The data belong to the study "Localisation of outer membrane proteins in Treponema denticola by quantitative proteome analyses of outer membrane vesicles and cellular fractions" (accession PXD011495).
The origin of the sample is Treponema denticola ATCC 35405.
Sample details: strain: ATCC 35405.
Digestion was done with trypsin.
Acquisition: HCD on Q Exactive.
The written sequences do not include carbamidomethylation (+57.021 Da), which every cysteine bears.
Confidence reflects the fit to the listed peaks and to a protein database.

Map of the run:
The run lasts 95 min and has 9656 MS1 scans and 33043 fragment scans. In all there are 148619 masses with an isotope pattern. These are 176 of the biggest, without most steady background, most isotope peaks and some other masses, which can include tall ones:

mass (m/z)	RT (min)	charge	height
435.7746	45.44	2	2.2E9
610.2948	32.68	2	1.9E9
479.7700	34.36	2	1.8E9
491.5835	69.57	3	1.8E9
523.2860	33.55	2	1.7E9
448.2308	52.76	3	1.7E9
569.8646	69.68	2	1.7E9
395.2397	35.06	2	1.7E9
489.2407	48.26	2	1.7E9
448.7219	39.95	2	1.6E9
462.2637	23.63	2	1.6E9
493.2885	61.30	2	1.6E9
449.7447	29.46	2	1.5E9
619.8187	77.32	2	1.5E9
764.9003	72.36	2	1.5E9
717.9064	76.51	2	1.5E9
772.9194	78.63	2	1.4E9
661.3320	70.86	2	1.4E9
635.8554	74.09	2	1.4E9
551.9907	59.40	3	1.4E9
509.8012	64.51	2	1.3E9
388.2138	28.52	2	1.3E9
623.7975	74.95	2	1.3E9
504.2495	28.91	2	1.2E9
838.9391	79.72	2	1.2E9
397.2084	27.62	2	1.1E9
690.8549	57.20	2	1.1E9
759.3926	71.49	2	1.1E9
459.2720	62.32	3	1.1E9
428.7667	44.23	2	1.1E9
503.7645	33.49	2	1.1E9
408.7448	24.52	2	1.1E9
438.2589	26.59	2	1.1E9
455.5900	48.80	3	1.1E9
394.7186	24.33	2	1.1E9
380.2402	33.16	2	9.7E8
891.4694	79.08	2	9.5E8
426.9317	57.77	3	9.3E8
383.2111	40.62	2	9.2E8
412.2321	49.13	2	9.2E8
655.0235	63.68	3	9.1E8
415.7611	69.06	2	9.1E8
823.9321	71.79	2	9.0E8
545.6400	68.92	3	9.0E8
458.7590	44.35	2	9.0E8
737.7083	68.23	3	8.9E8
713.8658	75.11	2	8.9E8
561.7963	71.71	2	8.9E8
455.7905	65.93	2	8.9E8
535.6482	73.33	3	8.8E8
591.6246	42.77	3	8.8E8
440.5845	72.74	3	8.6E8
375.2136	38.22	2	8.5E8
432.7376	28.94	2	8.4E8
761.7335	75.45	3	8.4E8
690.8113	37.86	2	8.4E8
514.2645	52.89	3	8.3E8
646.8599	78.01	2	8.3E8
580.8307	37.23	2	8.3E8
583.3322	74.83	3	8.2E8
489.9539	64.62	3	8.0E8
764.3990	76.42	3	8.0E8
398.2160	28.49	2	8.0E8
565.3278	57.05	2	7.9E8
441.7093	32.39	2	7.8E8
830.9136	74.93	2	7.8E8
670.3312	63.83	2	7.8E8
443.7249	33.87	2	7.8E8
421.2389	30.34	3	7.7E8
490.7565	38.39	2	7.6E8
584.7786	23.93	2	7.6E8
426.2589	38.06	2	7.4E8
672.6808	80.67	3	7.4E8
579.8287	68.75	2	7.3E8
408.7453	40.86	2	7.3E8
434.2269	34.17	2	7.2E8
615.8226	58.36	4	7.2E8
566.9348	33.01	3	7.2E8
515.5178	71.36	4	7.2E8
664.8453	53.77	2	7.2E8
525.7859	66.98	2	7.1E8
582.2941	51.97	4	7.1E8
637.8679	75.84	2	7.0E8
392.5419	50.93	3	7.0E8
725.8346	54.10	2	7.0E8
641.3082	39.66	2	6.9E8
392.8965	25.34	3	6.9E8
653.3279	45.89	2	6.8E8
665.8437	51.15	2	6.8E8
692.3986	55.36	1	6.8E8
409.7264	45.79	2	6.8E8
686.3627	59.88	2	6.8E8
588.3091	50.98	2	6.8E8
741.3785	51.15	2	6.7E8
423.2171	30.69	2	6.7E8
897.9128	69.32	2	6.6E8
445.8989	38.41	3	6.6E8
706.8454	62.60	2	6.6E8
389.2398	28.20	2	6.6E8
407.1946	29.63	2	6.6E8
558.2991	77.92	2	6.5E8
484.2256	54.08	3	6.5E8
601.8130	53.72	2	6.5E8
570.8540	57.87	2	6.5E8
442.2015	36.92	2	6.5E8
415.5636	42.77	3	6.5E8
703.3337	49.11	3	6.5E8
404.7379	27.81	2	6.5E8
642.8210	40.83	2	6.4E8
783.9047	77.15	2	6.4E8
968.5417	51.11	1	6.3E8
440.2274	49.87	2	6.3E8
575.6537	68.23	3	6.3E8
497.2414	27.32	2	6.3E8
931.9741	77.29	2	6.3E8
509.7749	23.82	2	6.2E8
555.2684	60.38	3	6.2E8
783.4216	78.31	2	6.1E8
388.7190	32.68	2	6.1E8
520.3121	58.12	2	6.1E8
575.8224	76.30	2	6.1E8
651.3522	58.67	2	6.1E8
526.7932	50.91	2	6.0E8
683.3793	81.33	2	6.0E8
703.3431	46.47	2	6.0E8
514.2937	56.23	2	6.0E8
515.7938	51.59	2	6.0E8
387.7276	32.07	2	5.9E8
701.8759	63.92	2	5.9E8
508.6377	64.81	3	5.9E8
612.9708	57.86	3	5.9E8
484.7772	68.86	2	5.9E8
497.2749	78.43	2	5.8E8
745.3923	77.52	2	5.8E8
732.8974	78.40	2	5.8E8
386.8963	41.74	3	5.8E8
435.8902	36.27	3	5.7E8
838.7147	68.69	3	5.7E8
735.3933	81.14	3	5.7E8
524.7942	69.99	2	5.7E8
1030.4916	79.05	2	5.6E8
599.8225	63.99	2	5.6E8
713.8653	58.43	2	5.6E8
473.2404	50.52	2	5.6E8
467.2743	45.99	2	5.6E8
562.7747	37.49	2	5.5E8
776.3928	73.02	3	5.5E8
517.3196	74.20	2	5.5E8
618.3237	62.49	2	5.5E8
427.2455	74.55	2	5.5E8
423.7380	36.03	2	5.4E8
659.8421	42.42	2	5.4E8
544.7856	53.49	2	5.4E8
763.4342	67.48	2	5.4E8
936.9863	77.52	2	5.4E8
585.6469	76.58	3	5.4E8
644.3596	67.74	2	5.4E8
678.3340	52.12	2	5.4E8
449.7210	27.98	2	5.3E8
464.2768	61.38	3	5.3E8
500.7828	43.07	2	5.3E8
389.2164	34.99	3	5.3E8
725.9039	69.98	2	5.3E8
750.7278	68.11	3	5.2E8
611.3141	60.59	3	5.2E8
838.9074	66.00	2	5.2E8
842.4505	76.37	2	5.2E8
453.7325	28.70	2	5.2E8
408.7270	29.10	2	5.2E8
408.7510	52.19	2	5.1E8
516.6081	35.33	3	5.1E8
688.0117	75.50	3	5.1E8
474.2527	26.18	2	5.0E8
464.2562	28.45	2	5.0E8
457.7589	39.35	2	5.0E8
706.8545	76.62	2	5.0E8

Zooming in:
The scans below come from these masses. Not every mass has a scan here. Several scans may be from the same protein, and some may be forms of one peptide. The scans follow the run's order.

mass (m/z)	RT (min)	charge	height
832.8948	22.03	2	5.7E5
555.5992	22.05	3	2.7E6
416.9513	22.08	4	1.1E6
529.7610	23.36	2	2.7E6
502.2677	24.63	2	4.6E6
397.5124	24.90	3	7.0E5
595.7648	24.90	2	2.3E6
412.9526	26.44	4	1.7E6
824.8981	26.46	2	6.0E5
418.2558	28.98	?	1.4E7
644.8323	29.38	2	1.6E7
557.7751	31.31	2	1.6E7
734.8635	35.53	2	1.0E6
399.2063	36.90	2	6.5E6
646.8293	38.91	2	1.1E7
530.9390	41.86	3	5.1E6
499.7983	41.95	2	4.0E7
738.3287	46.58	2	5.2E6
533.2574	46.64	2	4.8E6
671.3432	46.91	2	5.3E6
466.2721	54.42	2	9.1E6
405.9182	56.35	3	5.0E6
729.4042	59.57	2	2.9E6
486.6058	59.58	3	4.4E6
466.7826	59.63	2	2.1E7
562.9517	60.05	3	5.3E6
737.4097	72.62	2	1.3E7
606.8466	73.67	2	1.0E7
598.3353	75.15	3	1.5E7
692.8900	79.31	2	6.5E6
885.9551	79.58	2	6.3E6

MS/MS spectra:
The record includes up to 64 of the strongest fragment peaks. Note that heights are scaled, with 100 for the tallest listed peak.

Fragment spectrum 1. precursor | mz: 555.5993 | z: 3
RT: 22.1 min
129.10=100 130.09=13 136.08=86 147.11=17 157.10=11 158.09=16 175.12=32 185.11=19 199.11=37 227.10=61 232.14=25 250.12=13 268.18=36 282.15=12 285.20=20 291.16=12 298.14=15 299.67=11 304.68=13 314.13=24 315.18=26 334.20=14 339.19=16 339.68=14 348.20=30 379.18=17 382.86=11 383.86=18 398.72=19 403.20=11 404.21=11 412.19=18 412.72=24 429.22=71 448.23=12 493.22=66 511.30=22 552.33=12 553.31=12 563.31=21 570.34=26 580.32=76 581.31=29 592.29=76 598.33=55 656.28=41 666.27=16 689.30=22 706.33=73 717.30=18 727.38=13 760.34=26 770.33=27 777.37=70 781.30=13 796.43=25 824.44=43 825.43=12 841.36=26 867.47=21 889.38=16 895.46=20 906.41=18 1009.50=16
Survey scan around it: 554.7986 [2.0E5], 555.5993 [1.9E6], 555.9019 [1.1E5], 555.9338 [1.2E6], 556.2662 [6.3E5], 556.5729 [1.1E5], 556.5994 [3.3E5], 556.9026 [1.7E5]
What each peak is: y1 +R 175.12; y2 +G 232.14; y3 +M(ox) 379.18; y4 +N 493.22; y5 +Y 656.28; y6 +N 770.33; y7 +A 841.36; b2 +KR 285.20; b4 +PE 511.30; b5 +S 598.33; b5^2+ 299.67; b6^2+ +P 348.20; b7 +E 824.44; b7^2+ 412.72; b8 +A 895.46; b8^2+ 448.23; b9 +N 1009.50; y1-17 158.09; y3-64 315.18; y4-64 429.22; y5-64 592.29; y6-64 706.33; y7-64 777.37; y8-64 906.41; y13-17^2+ 760.34; b2-17 268.18; b5-18 580.32; b5-17^2+ 291.16; b6-18^2+ 339.19; b6-17^2+ 339.68; b7-17^2+ 404.21; a5 570.34; a7 796.43; a8 867.47; int PE-28 199.11; int PE 227.10; int PEA 298.14; int PES 314.13; immonium Y 136.08
Candidate: KRPESPEANYNM(ox)GR
Probability correct: 0.99
Source protein: TPR domain protein (TDE_1092, Q73NR0)

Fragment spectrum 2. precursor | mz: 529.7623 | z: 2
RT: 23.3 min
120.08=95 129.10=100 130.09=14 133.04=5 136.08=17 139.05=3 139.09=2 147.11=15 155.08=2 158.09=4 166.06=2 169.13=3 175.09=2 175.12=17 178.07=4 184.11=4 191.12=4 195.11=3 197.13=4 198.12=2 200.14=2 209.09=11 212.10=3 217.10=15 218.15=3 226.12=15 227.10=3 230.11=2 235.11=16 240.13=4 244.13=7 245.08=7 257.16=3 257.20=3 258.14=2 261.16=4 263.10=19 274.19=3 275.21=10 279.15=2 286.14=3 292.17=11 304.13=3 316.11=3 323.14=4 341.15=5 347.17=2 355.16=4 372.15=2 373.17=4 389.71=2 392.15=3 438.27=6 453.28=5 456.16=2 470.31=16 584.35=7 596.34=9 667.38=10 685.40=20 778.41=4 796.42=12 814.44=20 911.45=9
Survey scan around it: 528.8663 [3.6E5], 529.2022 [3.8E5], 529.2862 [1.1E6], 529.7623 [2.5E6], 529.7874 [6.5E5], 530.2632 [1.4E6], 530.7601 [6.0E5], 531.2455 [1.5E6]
What each peak is: y1 +K 147.11; y2 +K 275.21; y3 +Y 438.27; y5 +GT 596.34; y6 +A 667.38; y7 +E 796.42; y8 +D 911.45; b2 +FD 263.10; b3 +E 392.15; y1-18 129.10; y1-17 130.09; y2-18 257.20; y4-18^2+ 261.16; y7-18 778.41; y7-18^2+ 389.71; a2 235.11; int AGT-18 212.10; int AGT 230.11; int DE 245.08; int YK 292.17; int DEA 316.11; immonium F 120.08; immonium Y 136.08
Candidate: FDEAGTYKK
Probability correct: 0.99
Source protein: TPR domain protein (TDE_1092, Q73NR0)
Probable co-eluting peptide: DKETNPVVR (2+, m/z 529.29): y1 175.12; b2 244.13; y2 274.19; b3 373.17; y4 470.31; y5 584.35; y6 685.40; y7 814.44

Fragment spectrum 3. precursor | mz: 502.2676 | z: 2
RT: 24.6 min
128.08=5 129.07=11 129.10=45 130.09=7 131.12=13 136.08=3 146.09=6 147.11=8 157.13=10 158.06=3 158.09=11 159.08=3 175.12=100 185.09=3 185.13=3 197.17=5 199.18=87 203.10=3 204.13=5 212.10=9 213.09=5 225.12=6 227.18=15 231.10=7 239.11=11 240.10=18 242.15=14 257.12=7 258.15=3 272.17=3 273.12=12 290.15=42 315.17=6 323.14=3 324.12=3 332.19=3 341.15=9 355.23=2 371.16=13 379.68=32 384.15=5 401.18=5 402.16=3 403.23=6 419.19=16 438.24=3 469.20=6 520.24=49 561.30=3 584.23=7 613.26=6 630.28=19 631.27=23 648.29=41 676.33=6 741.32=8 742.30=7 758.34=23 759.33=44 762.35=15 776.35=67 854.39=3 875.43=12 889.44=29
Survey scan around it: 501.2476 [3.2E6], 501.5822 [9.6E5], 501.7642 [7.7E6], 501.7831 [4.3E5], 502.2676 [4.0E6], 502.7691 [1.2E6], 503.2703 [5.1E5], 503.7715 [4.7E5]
What each peak is: y1 +R 175.12; y2 +D 290.15; y3 +E 419.19; y4 +T 520.24; y5 +Q 648.29; y6 +Q 776.35; y7 +L 889.44; b2 +IL 227.18; b3 +Q 355.23; y1-17 158.09; y2-17 273.12; y3-18 401.18; y3-17 402.16; y5-18 630.28; y5-17 631.27; y6-18 758.34; y6-17 759.33; y6-18^2+ 379.68; a2 199.18; int TE-28 203.10; int TE-18 213.09; int TE 231.10; int LQ 242.15; int QQ 257.12
Candidate: ILQQTEDR via the M+1 peak
Probability correct: 0.99
Source protein: TPR domain protein (TDE_1092, Q73NR0)

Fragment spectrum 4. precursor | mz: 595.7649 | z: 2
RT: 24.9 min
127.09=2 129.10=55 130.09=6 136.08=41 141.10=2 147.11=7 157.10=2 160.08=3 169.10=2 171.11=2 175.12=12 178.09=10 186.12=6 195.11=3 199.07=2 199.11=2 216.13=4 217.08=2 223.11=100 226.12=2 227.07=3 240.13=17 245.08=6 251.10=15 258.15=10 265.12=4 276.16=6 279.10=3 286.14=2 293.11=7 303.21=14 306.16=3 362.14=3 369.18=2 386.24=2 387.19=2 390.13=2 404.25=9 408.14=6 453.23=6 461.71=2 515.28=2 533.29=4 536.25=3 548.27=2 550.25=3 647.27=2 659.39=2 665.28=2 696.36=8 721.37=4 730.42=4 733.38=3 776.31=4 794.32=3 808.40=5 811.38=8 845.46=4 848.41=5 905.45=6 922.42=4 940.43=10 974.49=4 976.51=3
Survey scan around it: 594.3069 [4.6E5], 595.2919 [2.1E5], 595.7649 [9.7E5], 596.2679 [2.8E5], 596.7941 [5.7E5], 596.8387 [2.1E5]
What each peak is: y1 +K 147.11; y2 +E 276.16; y3 +K 404.25; y4 +E 533.29; y5 +Y 696.36; y6 +D 811.38; y7 +E 940.43; b2 +SY 251.10; y1-18 129.10; y1-17 130.09; y2-18 258.15; y3-18 386.24; y4-18 515.28; y7-18 922.42; y7-18^2+ 461.71; b3-18 362.14; a2 223.11; int ED-28 217.08; int ED-18 227.07; int ED 245.08; int YE-28 265.12; int DY 279.10; int YE 293.11; int YED-18 390.13; int YED 408.14; int YEKE 550.25; immonium Y 136.08
Candidate: SYEDYEKEK
Probability correct: 0.99
Source protein: TPR domain protein (TDE_1092, Q73NR0)

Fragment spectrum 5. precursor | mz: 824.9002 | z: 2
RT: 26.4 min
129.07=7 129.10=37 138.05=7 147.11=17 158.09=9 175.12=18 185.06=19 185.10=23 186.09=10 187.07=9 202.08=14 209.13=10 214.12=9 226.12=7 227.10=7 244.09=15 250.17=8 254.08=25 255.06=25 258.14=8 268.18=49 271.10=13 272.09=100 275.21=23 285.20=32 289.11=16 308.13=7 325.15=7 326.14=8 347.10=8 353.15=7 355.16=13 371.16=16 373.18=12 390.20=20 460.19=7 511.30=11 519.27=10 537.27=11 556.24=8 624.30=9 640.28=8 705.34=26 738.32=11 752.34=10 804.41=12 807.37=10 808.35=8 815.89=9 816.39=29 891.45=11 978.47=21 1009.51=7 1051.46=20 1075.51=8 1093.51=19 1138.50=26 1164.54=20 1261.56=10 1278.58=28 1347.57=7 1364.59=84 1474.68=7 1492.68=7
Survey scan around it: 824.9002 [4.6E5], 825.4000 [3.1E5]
Against scan 1, the neutral mass is about 15.99 Da lighter. The peaks in common include that scan's b2, b4, b9 and y1. Shifted by that mass: scan 1's y5 to 640.28.
What each peak is: y1 +R 175.12; y5 640.28; y9 1051.46; y10 +S 1138.50; y12 +PE 1364.59; b2 +KR 285.20; b4 +PE 511.30; b9 1009.51; b13 1474.68; y1-17 158.09; y7-17 808.35; y12-17 1347.57; y13-17^2+ 752.34; b2-17 268.18; p-18^2+ 815.89; p-17^2+ 816.39
Candidate: KRPESPEANYNMGR
Probability correct: 0.90
Source protein: TPR domain protein (TDE_1092, Q73NR0)

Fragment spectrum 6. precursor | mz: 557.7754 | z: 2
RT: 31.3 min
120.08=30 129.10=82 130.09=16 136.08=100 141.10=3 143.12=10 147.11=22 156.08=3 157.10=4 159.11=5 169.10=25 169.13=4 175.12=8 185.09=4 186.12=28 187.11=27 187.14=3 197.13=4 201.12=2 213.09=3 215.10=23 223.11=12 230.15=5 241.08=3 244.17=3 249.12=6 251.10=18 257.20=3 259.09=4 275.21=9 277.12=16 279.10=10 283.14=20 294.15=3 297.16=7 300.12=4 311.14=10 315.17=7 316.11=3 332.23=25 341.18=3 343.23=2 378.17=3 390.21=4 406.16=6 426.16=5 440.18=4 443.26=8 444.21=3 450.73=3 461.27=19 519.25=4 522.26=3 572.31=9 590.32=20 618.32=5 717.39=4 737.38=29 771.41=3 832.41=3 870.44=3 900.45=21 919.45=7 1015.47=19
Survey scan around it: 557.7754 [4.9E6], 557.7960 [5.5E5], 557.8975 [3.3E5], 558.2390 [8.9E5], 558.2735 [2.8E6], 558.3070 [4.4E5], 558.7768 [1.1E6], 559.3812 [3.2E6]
What each peak is: y1 +K 147.11; y2 +K 275.21; y3 +G 332.23; y4 +E 461.27; y5 +E 590.32; y6 +F 737.38; y7 +Y 900.45; y7^2+ 450.73; y8 +D 1015.47; b2 +VD 215.10; b3 +Y 378.17; y1-18 129.10; y1-17 130.09; y2-18 257.20; y4-18 443.26; y5-18 572.31; a2 187.11; int GK 186.12; int EE-18 241.08; int FE-28 249.12; int DY-28 251.10; int EE 259.09; int FE 277.12; int DY 279.10; int YF-28 283.14; int EGK-18 297.16; int YF 311.14; int EGK 315.17; int EEG 316.11; int FEE 406.16; int YFE 440.18; immonium F 120.08; immonium Y 136.08
Candidate: VDYFEEGKK
Probability correct: 0.99
Source protein: TPR domain protein (TDE_1126, Q73NM6)

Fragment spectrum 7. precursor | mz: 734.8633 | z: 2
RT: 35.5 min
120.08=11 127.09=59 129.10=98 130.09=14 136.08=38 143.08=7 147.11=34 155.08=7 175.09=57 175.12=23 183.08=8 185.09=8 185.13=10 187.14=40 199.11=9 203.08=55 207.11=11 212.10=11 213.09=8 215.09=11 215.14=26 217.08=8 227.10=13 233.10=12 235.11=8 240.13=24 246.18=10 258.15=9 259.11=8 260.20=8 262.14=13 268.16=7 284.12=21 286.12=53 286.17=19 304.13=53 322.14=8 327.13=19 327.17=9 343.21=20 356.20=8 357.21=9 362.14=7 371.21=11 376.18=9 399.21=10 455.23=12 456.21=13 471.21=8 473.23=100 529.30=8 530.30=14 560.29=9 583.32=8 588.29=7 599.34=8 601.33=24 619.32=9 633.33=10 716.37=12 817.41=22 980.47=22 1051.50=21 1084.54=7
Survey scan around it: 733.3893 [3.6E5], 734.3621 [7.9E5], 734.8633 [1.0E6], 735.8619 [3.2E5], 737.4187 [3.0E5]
What each peak is: y1 +K 147.11; y2 +D 262.14; y3 +N 376.18; y4 +P 473.23; y5 +K 601.33; y7 +SE 817.41; y8 +Y 980.47; y9 +A 1051.50; y11^2+ +TL 633.33; b2 +AM 203.08; b3 +T 304.13; y1-18 129.10; y1-17 130.09; y4-18 455.23; y4-17 456.21; y5-18 583.32; b3-18 286.12; b4-18 399.21; a2 175.09; int LA 185.13; int TL-28 187.14; int AY-28 207.11; int PN 212.10; int MT-18 215.09; int TL 215.14; int SE 217.08; int MT 233.10; int AY 235.11; int EK-18 240.13; int EK 258.15; int AYS 322.14; int PND 327.13; immonium Y 136.08
Candidate: AMTLAYSEKPNDK via the M+1 peak
Probability correct: 0.99
Source protein: TPR domain protein (TDE_1092, Q73NR0)

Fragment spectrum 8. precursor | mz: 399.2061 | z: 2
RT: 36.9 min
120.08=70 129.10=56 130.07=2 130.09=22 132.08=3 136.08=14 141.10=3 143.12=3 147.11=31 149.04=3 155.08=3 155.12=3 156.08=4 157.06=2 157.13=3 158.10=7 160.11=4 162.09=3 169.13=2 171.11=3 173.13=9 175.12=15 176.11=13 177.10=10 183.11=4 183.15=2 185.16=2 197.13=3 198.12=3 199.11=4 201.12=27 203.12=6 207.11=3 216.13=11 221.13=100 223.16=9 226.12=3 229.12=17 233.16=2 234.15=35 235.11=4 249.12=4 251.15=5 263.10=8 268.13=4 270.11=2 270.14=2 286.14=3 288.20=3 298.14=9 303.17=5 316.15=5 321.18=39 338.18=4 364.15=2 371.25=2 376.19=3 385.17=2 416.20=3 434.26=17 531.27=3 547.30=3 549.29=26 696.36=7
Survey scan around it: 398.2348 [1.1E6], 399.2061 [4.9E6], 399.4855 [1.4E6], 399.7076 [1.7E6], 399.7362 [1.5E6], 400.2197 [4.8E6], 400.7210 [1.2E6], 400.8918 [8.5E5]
What each peak is: y1 +K 147.11; y2 +S 234.15; y3 +S 321.18; y4 +L 434.26; y5 +D 549.29; y6 +F 696.36; b2 +TF 249.12; b3 +D 364.15; y1-18 129.10; y1-17 130.09; y2-18 216.13; y3-18 303.17; y5-18 531.27; a2 221.13; int LS-28 173.13; int LS-18 183.11; int LS 201.12; int DL 229.12; int FD-28 235.11; int FD 263.10; int DLS-18 298.14; int DLS 316.15; int FDL 376.19; immonium F 120.08
Candidate: TFDLSSK
Probability correct: 0.99
Source protein: TPR domain protein (TDE_1092, Q73NR0)

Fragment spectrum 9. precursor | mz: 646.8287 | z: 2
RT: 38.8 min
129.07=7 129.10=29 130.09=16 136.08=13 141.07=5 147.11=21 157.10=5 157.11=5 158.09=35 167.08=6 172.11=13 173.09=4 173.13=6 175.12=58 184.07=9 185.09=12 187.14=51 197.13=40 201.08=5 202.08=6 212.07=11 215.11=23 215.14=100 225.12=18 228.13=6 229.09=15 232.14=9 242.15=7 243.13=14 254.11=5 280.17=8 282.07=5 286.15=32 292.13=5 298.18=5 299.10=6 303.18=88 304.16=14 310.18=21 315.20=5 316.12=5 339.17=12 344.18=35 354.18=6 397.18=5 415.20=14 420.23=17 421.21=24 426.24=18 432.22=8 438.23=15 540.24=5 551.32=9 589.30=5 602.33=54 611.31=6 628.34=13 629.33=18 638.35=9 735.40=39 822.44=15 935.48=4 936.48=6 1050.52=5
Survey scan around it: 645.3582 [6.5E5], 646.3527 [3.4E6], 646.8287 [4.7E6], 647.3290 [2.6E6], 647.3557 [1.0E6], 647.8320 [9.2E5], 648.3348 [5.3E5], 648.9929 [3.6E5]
What each peak is: y1 +K 147.11; y2 +Y 310.18; y3 +Q 438.23; y4 +I 551.32; y5 +S 638.35; y6 +P 735.40; y7 +S 822.44; y8 +N 936.48; y9 +N 1050.52; b2 +EL 243.13; y1-18 129.10; y1-17 130.09; y3-18 420.23; y3-17 421.21; b2-18 225.12; b3-18 339.17; b5-18 540.24; a2 215.14; int PSI-18 280.17; int PSI 298.18; int NNS 316.12; int PSIQ 426.24; int PSIQY 589.30; immonium Y 136.08
Candidate: ELNNSPSIQYK
Probability correct: 0.99
Source protein: TPR domain protein (TDE_1092, Q73NR0)

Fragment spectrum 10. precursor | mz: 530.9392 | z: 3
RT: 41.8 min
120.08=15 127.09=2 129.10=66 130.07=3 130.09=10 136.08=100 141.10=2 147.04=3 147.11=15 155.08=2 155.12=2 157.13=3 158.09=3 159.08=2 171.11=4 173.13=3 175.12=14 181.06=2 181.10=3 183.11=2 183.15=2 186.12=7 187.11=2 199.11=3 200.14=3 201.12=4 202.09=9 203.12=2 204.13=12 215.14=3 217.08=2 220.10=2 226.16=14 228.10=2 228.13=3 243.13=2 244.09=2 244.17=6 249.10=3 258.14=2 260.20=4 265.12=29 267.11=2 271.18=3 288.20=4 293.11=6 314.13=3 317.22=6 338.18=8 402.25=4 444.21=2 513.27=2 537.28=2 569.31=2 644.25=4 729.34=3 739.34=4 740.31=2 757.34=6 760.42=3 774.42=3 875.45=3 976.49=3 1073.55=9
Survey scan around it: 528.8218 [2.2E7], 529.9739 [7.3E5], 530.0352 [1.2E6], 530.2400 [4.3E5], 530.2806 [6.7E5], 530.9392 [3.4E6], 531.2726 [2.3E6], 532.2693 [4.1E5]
What each peak is: y1 +K 147.11; y2 +G 204.13; y3 +I 317.22; y7 760.42; y8 +D 875.45; y9 +T 976.49; y10 +P 1073.55; y10^2+ 537.28; b2 +YE 293.11; y1-18 129.10; y1-17 130.09; y2-18 186.12; y2-17 187.11; a2 265.12; int IG 171.11; int PT-18 181.10; int PT 199.11; int NL-28 200.14; int TD 217.08; int PK 226.16; int NL 228.13; int EN 244.09; int PTD 314.13; int SENL 444.21; int PTDSEN 644.25; immonium Y 136.08
Candidate: YEPKPTDSENLIGK
Probability correct: 0.99
Source protein: TPR domain protein (TDE_1092, Q73NR0)

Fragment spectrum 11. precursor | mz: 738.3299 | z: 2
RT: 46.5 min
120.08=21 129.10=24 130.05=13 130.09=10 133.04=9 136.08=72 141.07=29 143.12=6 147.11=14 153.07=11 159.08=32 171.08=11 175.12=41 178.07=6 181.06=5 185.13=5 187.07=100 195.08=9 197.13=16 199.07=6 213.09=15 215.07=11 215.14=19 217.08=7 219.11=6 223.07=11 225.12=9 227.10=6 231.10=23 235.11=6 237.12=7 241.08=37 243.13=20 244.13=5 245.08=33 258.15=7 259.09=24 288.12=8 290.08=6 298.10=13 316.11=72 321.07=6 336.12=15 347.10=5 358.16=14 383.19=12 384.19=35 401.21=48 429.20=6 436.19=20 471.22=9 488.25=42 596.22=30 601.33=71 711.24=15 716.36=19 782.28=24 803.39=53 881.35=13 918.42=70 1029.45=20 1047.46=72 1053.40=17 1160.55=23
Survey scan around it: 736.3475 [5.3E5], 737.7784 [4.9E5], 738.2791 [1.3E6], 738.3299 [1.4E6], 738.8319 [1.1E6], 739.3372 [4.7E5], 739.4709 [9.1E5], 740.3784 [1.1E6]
What each peak is: y1 +R 175.12; y3 +PE 401.21; y4 +S 488.25; y5 +L 601.33; y6 +D 716.36; y7 +S 803.39; y8 +D 918.42; y9 +E 1047.46; y10 +L 1160.55; b2 +AD 187.07; b3 +E 316.11; b4 +L 429.20; y3-17 384.19; y4-17 471.22; y9-18 1029.45; b3-18 298.10; a2 159.08; a3 288.12; int EL-28 215.14; int DE-28 217.08; int EL-18 225.12; int PE 227.10; int EL 243.13; int DE 245.08
Candidate: ADELEDSDLSPER
Probability correct: 0.99
Source protein: TPR domain protein (TDE_1092, Q73NR0)

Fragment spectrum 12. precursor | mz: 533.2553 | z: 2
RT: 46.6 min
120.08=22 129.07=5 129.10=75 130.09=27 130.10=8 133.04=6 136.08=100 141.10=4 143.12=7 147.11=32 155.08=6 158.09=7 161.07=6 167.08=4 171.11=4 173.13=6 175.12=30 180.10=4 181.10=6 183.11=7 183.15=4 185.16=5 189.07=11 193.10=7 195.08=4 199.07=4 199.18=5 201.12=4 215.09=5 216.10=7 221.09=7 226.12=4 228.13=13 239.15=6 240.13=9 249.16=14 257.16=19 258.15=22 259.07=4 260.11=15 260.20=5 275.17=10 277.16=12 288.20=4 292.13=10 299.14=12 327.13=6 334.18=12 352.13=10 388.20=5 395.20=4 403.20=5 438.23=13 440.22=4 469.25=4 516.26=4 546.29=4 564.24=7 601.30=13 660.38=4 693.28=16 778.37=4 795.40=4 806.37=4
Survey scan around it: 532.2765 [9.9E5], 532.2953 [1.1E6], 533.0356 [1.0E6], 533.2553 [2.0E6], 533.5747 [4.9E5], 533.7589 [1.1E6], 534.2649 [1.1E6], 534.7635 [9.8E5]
What each peak is: y1 +K 147.11; y2 +Q 275.17; y3 +Y 438.23; y4 +Y 601.30; b2 +MG 189.07; b3 +Y 352.13; y1-18 129.10; y1-17 130.09; y2-18 257.16; y2-17 258.15; a2 161.07; int GYI 334.18; int YIY 440.22; immonium Y 136.08
Candidate: MGYIYYQK
Probability correct: 0.90
Source protein: TPR domain protein (TDE_1092, Q73NR0)

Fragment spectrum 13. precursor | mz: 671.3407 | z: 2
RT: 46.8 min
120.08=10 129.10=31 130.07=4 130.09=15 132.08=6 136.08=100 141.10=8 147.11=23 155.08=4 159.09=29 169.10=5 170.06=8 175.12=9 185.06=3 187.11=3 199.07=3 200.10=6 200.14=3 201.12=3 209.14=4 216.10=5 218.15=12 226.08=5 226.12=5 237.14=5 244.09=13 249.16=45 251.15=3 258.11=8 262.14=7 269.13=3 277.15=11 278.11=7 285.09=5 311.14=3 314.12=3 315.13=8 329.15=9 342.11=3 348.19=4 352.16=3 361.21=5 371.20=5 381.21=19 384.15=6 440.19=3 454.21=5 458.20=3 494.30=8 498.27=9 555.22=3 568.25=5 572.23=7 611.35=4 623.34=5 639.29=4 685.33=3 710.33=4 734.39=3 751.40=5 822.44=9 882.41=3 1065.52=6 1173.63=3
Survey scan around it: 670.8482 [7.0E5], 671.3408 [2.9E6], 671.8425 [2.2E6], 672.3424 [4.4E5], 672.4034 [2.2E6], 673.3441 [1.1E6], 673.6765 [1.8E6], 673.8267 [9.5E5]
What each peak is: y1 +K 147.11; y2 +A 218.15; y3 +Y 381.21; y4 +I 494.30; y5 +E 623.34; y6 +Q 751.40; y7 +A 822.44; y9 +NE 1065.52; b2 +LY 277.15; y1-18 129.10; y1-17 130.09; y2-18 200.14; y2-17 201.12; a2 249.16; int AQ 200.10; int NE-28 216.10; int NE-18 226.08; int NE 244.09; int QE 258.11; int YN 278.11; int EAQ-18 311.14; int NEA 315.13; int EAQ 329.15; int IYA 348.19; immonium Y 136.08
Candidate: LYNEAQEIYAK
Probability correct: 0.99
Source protein: TPR domain protein (TDE_1092, Q73NR0)

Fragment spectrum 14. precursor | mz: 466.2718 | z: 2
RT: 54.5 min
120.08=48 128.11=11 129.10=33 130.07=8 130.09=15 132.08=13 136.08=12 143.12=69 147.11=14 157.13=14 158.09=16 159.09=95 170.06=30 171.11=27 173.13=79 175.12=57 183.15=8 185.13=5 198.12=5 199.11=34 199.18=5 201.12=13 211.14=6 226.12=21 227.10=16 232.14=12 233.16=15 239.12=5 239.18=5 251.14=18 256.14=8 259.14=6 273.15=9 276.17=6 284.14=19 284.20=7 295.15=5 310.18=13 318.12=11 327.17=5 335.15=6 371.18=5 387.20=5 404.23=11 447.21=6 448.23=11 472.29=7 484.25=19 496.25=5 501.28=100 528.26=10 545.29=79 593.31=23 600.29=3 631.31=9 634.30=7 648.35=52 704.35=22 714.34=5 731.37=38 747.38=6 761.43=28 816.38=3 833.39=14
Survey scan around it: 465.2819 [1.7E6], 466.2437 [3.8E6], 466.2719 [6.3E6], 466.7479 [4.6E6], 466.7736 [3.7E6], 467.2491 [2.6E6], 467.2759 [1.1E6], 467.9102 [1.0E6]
What each peak is: y1 +R 175.12; y2 +T 276.17; y3 +Q 404.23; y4 +P 501.28; y4^2+ 251.14; y5 +F 648.35; y6 +I 761.43; b2 +GI 171.11; b3 +I 284.20; y1-17 158.09; y2-17 259.14; y3-17 387.20; y4-17 484.25; a2 143.12; int PQT 327.17; immonium F 120.08
Candidate: GIIFPQTR
Probability correct: 0.99
Source protein: TPR domain protein (TDE_1092, Q73NR0)

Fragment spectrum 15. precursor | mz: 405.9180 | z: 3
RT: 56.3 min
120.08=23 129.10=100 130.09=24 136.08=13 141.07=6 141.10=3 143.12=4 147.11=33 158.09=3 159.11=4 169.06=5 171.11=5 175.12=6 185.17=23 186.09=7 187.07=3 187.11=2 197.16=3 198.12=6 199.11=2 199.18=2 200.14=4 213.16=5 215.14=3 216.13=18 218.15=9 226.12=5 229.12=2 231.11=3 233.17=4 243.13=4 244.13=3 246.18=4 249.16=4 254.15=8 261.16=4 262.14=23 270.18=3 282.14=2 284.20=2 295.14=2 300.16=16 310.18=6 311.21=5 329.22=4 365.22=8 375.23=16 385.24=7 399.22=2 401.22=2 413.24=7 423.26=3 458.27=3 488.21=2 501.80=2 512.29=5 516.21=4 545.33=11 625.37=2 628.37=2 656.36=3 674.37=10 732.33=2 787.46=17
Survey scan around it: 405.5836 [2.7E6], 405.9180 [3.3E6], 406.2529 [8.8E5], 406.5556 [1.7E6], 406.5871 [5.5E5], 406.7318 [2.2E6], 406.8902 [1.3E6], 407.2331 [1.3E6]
What each peak is: y1 +K 147.11; y2 +D 262.14; y3 +L 375.23; y5 +GI 545.33; y6 +E 674.37; y7 +L 787.46; y9^2+ +SK 501.80; b2 +IV 213.16; y1-18 129.10; y1-17 130.09; y2-18 244.13; y6-18 656.36; a2 185.17; int LEG-18 282.14; int GIL 284.20; int LEG 300.16; int SKL-18 311.21; int SKL 329.22; int GILD 399.22; int LEGI 413.24
Candidate: IVSKLEGILDK via the M+1 peak
Probability correct: 0.99
Source protein: TPR domain protein (TDE_1092, Q73NR0)

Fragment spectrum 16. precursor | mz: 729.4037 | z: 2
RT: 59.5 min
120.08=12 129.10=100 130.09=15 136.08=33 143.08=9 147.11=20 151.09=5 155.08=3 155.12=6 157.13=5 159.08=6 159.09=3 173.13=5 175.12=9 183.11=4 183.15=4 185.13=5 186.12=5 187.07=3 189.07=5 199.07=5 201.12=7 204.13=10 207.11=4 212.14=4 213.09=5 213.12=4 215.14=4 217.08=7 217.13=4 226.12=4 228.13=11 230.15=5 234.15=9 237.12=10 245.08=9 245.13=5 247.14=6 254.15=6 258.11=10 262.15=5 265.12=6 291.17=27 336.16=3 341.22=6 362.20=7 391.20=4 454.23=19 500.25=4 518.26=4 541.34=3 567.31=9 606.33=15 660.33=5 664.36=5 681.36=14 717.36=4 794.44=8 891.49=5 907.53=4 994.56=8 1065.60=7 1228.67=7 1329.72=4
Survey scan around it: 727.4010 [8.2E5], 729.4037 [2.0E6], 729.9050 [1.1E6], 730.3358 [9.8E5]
What each peak is: y1 +K 147.11; y2 +S 234.15; y3 +G 291.17; y4 +Y 454.23; y5 +L 567.31; y6 +N 681.36; y7 +I 794.44; y8 +L 907.53; y9 +S 994.56; y10 +A 1065.60; y12 +TY 1329.72; b2 +KT 230.15; b8 891.49; y1-18 129.10; y1-17 130.09; y11-17^2+ 606.33; b2-18 212.14; b2-17 213.12; int TYA 336.16; int LIN 341.22; int NLY 391.20; immonium Y 136.08
Candidate: KTYASLINLYGSK
Probability correct: 0.99
Source protein: TPR domain protein (TDE_1092, Q73NR0)

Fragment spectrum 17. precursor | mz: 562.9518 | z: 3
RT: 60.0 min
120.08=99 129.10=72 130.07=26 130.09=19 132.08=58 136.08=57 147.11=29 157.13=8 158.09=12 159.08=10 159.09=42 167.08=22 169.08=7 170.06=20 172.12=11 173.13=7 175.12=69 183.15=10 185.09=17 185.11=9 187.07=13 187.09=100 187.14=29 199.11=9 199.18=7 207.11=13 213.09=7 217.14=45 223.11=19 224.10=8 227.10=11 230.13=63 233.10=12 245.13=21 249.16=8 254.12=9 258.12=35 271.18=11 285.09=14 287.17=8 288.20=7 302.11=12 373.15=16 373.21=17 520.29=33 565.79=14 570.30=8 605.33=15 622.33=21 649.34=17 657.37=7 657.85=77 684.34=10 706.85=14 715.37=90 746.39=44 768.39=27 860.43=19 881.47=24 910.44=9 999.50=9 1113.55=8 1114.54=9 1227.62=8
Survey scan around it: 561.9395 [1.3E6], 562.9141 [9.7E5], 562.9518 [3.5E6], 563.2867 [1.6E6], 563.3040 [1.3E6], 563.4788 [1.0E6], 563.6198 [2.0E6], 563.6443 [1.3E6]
What each peak is: y1 +R 175.12; y2 +I 288.20; y4 +TM 520.29; y5 +E 649.34; y6 +P 746.39; y7 +N 860.43; y9^2+ +NR 565.79; y10^2+ +L 622.33; y11^2+ +A 657.85; y12^2+ +D 715.37; b2 +AW 258.12; b3 +D 373.15; y1-17 158.09; y2-17 271.18; y8-17 999.50; y9-17 1113.55; y12-17^2+ 706.85; a2 230.13; immonium W 159.09
Candidate: AWDALNRNPETMIR
Probability correct: 0.99
Source protein: TPR domain protein (TDE_1092, Q73NR0)

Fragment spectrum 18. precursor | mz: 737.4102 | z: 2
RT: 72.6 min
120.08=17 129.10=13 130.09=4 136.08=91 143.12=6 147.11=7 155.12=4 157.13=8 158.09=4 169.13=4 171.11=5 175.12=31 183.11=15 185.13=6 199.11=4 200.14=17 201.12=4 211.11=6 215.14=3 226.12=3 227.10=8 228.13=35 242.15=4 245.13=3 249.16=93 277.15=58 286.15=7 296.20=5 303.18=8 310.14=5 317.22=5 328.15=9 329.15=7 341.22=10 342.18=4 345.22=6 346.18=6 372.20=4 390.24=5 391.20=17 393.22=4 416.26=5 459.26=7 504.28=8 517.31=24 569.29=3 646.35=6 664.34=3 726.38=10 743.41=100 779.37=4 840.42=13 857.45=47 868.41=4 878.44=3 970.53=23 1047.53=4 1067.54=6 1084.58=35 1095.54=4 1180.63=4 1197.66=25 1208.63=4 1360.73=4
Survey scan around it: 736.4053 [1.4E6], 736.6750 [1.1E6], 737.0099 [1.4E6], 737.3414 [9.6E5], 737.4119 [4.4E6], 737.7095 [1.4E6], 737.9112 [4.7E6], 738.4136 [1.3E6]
What each peak is: y1 +R 175.12; y2 +Q 303.18; y3 +L 416.26; y4 +T 517.31; y5 +E 646.35; y6 +P 743.41; y6^2+ 372.20; y7 +N 857.45; y8 +L 970.53; y9 +N 1084.58; y10 +L 1197.66; y11 +Y 1360.73; b2 +IY 277.15; b3 +L 390.24; b4 +N 504.28; y1-17 158.09; y2-17 286.15; y6-17 726.38; y7-17 840.42; y9-17 1067.54; y10-17 1180.63; a2 249.16; int PE-28 199.11; int LN-28 200.14; int TL 215.14; int PE 227.10; int LN 228.13; int LQ 242.15; int PET-18 310.14; int PET 328.15; int LNL 341.22; int NLN 342.18; int YLN 391.20; int PETLQ 569.29; immonium Y 136.08
Candidate: IYLNLNPETLQR
Probability correct: 0.99
Source protein: TPR domain protein (TDE_1126, Q73NM6)

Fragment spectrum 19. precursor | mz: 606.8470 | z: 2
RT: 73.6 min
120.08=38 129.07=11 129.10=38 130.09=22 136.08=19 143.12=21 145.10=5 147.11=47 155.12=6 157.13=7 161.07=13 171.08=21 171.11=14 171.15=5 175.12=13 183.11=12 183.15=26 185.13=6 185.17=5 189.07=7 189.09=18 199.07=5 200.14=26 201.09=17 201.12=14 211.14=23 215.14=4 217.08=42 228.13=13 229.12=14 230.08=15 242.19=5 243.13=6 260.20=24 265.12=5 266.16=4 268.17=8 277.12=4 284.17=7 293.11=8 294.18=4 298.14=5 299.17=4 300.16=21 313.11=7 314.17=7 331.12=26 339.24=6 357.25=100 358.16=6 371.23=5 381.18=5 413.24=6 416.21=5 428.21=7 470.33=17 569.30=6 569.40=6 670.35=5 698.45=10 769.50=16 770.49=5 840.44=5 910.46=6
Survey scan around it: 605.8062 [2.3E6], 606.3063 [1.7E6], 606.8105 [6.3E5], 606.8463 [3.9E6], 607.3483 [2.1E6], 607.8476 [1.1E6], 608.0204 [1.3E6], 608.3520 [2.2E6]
What each peak is: y1 +K 147.11; y2 +L 260.20; y3 +P 357.25; y4 +L 470.33; y5 +V 569.40; y6 +E 698.45; b2 +TD 217.08; b3 +N 331.12; y1-18 129.10; y1-17 130.09; y2-18 242.19; y3-18 339.24; b2-18 199.07; b3-18 313.11; a2 189.09; int NLA 299.17; int AEV 300.16; int LAE 314.17; int LAEV 413.24; int NLAE 428.21
Candidate: TDNLAEVLPLK
Probability correct: 0.99
Source protein: TPR domain protein (TDE_1092, Q73NR0)

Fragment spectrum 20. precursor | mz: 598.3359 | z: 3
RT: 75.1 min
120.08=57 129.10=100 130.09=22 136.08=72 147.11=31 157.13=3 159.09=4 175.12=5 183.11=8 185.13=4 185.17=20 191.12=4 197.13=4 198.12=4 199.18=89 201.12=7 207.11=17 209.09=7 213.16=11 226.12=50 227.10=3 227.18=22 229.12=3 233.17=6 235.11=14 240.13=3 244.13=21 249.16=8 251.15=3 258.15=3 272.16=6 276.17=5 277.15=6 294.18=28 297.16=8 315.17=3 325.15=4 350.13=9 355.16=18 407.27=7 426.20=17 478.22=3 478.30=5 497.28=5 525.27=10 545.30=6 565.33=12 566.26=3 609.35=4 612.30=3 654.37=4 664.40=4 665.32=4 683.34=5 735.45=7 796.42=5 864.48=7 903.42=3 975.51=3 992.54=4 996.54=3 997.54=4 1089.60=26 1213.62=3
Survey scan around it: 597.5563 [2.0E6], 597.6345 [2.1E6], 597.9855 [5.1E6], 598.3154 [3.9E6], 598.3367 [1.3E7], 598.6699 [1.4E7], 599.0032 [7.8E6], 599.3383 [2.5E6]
What each peak is: y1 +K 147.11; y2 +F 294.18; y3 +L 407.27; y4 +A 478.30; y5 +S 565.33; y6 +V 664.40; y8 +EA 864.48; y9 +Q 992.54; y10 +P 1089.60; y10^2+ 545.30; y11^2+ +K 609.35; b2 +LL 227.18; y1-18 129.10; y1-17 130.09; y2-18 276.17; y2-17 277.15; y9-17 975.51; a2 199.18; int AL-28 157.13; int AL 185.13; int PQ-28 198.12; int YA-28 207.11; int PQ 226.12; int YA 235.11; int AVS-18 240.13; int DK 244.13; int AVS 258.15; int SAL 272.16; int ADK 315.17; int YAD 350.13; int PQE 355.16; int PQEA 426.20; int PQEAV 525.27; int PQEAVS 612.30; immonium F 120.08; immonium Y 136.08
Candidate: LLYADKPQEAVSALFK
Probability correct: 0.99
Source protein: TPR domain protein (TDE_1126, Q73NM6)

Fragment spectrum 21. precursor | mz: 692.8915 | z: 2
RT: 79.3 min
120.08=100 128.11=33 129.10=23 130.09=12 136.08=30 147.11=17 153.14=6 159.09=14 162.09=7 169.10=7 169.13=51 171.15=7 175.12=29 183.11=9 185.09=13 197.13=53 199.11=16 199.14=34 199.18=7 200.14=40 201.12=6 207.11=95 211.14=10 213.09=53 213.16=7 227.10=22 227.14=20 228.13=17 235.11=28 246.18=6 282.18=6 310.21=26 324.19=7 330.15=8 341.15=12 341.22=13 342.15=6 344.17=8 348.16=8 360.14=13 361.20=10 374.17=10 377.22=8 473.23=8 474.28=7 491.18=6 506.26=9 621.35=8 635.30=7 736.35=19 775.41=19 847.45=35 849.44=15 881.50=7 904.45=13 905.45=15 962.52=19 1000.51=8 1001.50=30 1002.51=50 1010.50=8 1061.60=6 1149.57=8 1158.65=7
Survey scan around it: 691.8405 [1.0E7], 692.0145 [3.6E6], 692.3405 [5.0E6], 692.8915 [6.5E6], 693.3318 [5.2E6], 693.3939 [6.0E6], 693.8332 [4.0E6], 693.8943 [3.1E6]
What each peak is: y1 +K 147.11; y8 881.50; b2 +NL 228.13; b3 +L 341.22; y1-18 129.10; y1-17 130.09; b3-17 324.19; a2 200.14; immonium F 120.08; immonium Y 136.08
Candidate: NLLYGFGNVLFK
Probability correct: 0.25
Source protein: TPR domain protein (TDE_1092, Q73NR0), if the peptide is right

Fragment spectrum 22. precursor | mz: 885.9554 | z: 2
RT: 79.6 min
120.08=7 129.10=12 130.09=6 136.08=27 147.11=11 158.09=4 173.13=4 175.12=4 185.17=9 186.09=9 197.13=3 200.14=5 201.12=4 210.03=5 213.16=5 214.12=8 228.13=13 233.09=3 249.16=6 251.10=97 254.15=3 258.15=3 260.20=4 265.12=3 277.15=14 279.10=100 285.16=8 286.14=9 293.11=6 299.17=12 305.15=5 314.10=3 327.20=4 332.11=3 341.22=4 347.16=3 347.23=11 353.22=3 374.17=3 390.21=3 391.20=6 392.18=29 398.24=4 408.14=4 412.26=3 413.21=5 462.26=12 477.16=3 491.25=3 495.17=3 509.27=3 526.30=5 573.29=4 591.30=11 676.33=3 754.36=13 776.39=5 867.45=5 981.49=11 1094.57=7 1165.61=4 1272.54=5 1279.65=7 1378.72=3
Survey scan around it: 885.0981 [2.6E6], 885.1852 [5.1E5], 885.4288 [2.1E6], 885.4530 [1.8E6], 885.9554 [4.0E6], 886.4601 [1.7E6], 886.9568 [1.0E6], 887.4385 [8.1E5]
What each peak is: y1 +K 147.11; y2 +I 260.20; y3 +S 347.23; y4 +D 462.26; y5 +E 591.30; y6 +Y 754.36; y7 +L 867.45; y8 +N 981.49; y9 +I 1094.57; y10 +A 1165.61; y11 +N 1279.65; y12 +V 1378.72; b2 +DY 279.10; b3 +L 392.18; b4 +V 491.25; b6 +NA 676.33; y1-18 129.10; y1-17 130.09; y5-18 573.29; b3-18 374.17; a2 251.10; int NA-28 158.09; int SI-28 173.13; int LV-28 185.17; int NA 186.09; int IN-28 200.14; int SI 201.12; int LV 213.16; int VN 214.12; int IN 228.13; int YL-28 249.16; int YE-28 265.12; int YL 277.15; int VNA 285.16; int YE 293.11; int NAI 299.17; int EDS-18 314.10; int LVN 327.20; int EDS 332.11; int INL 341.22; int NLY 391.20; int LVNA 398.24; int YED 408.14; int AINL 412.26; int NAIN 413.21; int YEDS 495.17; immonium Y 136.08
Candidate: DYLVNAINLYEDSIK via the M+1 peak
Probability correct: 0.99
Source protein: TPR domain protein (TDE_1092, Q73NR0)

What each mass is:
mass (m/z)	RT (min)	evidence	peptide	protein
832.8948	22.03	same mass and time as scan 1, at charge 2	KRPESPEANYNM(ox)GR	TPR domain protein (Q73NR0)
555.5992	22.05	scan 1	KRPESPEANYNM(ox)GR	TPR domain protein (Q73NR0)
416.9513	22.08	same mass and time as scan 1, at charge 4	KRPESPEANYNM(ox)GR	TPR domain protein (Q73NR0)
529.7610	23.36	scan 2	FDEAGTYKK	TPR domain protein (Q73NR0)
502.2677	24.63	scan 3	ILQQTEDR via the M+1 peak	TPR domain protein (Q73NR0)
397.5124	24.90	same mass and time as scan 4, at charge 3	SYEDYEKEK	TPR domain protein (Q73NR0)
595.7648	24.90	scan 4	SYEDYEKEK	TPR domain protein (Q73NR0)
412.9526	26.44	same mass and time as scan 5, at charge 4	KRPESPEANYNMGR	TPR domain protein (Q73NR0)
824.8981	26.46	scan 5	KRPESPEANYNMGR	TPR domain protein (Q73NR0)
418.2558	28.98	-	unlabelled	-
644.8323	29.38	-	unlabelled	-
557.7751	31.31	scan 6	VDYFEEGKK	TPR domain protein (Q73NM6)
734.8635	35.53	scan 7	AMTLAYSEKPNDK via the M+1 peak	TPR domain protein (Q73NR0)
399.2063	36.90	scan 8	TFDLSSK	TPR domain protein (Q73NR0)
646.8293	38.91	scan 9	ELNNSPSIQYK	TPR domain protein (Q73NR0)
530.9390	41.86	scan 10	YEPKPTDSENLIGK	TPR domain protein (Q73NR0)
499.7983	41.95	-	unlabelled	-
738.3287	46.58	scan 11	ADELEDSDLSPER	TPR domain protein (Q73NR0)
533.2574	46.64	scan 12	MGYIYYQK	TPR domain protein (Q73NR0)
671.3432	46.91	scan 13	LYNEAQEIYAK	TPR domain protein (Q73NR0)
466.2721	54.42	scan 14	GIIFPQTR	TPR domain protein (Q73NR0)
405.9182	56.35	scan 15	IVSKLEGILDK via the M+1 peak	TPR domain protein (Q73NR0)
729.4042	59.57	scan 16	KTYASLINLYGSK	TPR domain protein (Q73NR0)
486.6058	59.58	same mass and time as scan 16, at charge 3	KTYASLINLYGSK	TPR domain protein (Q73NR0)
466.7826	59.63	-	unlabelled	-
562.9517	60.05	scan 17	AWDALNRNPETMIR	TPR domain protein (Q73NR0)
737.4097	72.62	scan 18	IYLNLNPETLQR	TPR domain protein (Q73NM6)
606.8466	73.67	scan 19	TDNLAEVLPLK	TPR domain protein (Q73NR0)
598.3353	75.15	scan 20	LLYADKPQEAVSALFK	TPR domain protein (Q73NM6)
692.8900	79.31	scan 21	NLLYGFGNVLFK (only a guess)	TPR domain protein (Q73NR0), if the peptide is right
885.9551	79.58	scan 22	DYLVNAINLYEDSIK via the M+1 peak	TPR domain protein (Q73NR0)

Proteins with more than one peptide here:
- Scans 1, 2, 3, 4, 5, 7, 8, 9, 10, 11, 12, 13, 14, 15, 16, 17, 19 and 22: 17 peptides of TPR domain protein (TDE_1092, Q73NR0). These scans cover residues 265-284, 515-525, 537-545, 610-618, 716-728, 742-752, 777-790, 804-817, 830-844, 869-879, 930-948, 957-969, 1007-1014, 1061-1074 and 1112-1119 of its 1119 residues. Scan 21 may belong here too.
- Scans 6, 18 and 20: 3 peptides of TPR domain protein (TDE_1126, Q73NM6). These scans cover residues 29-53 and 156-167 of its 246 residues.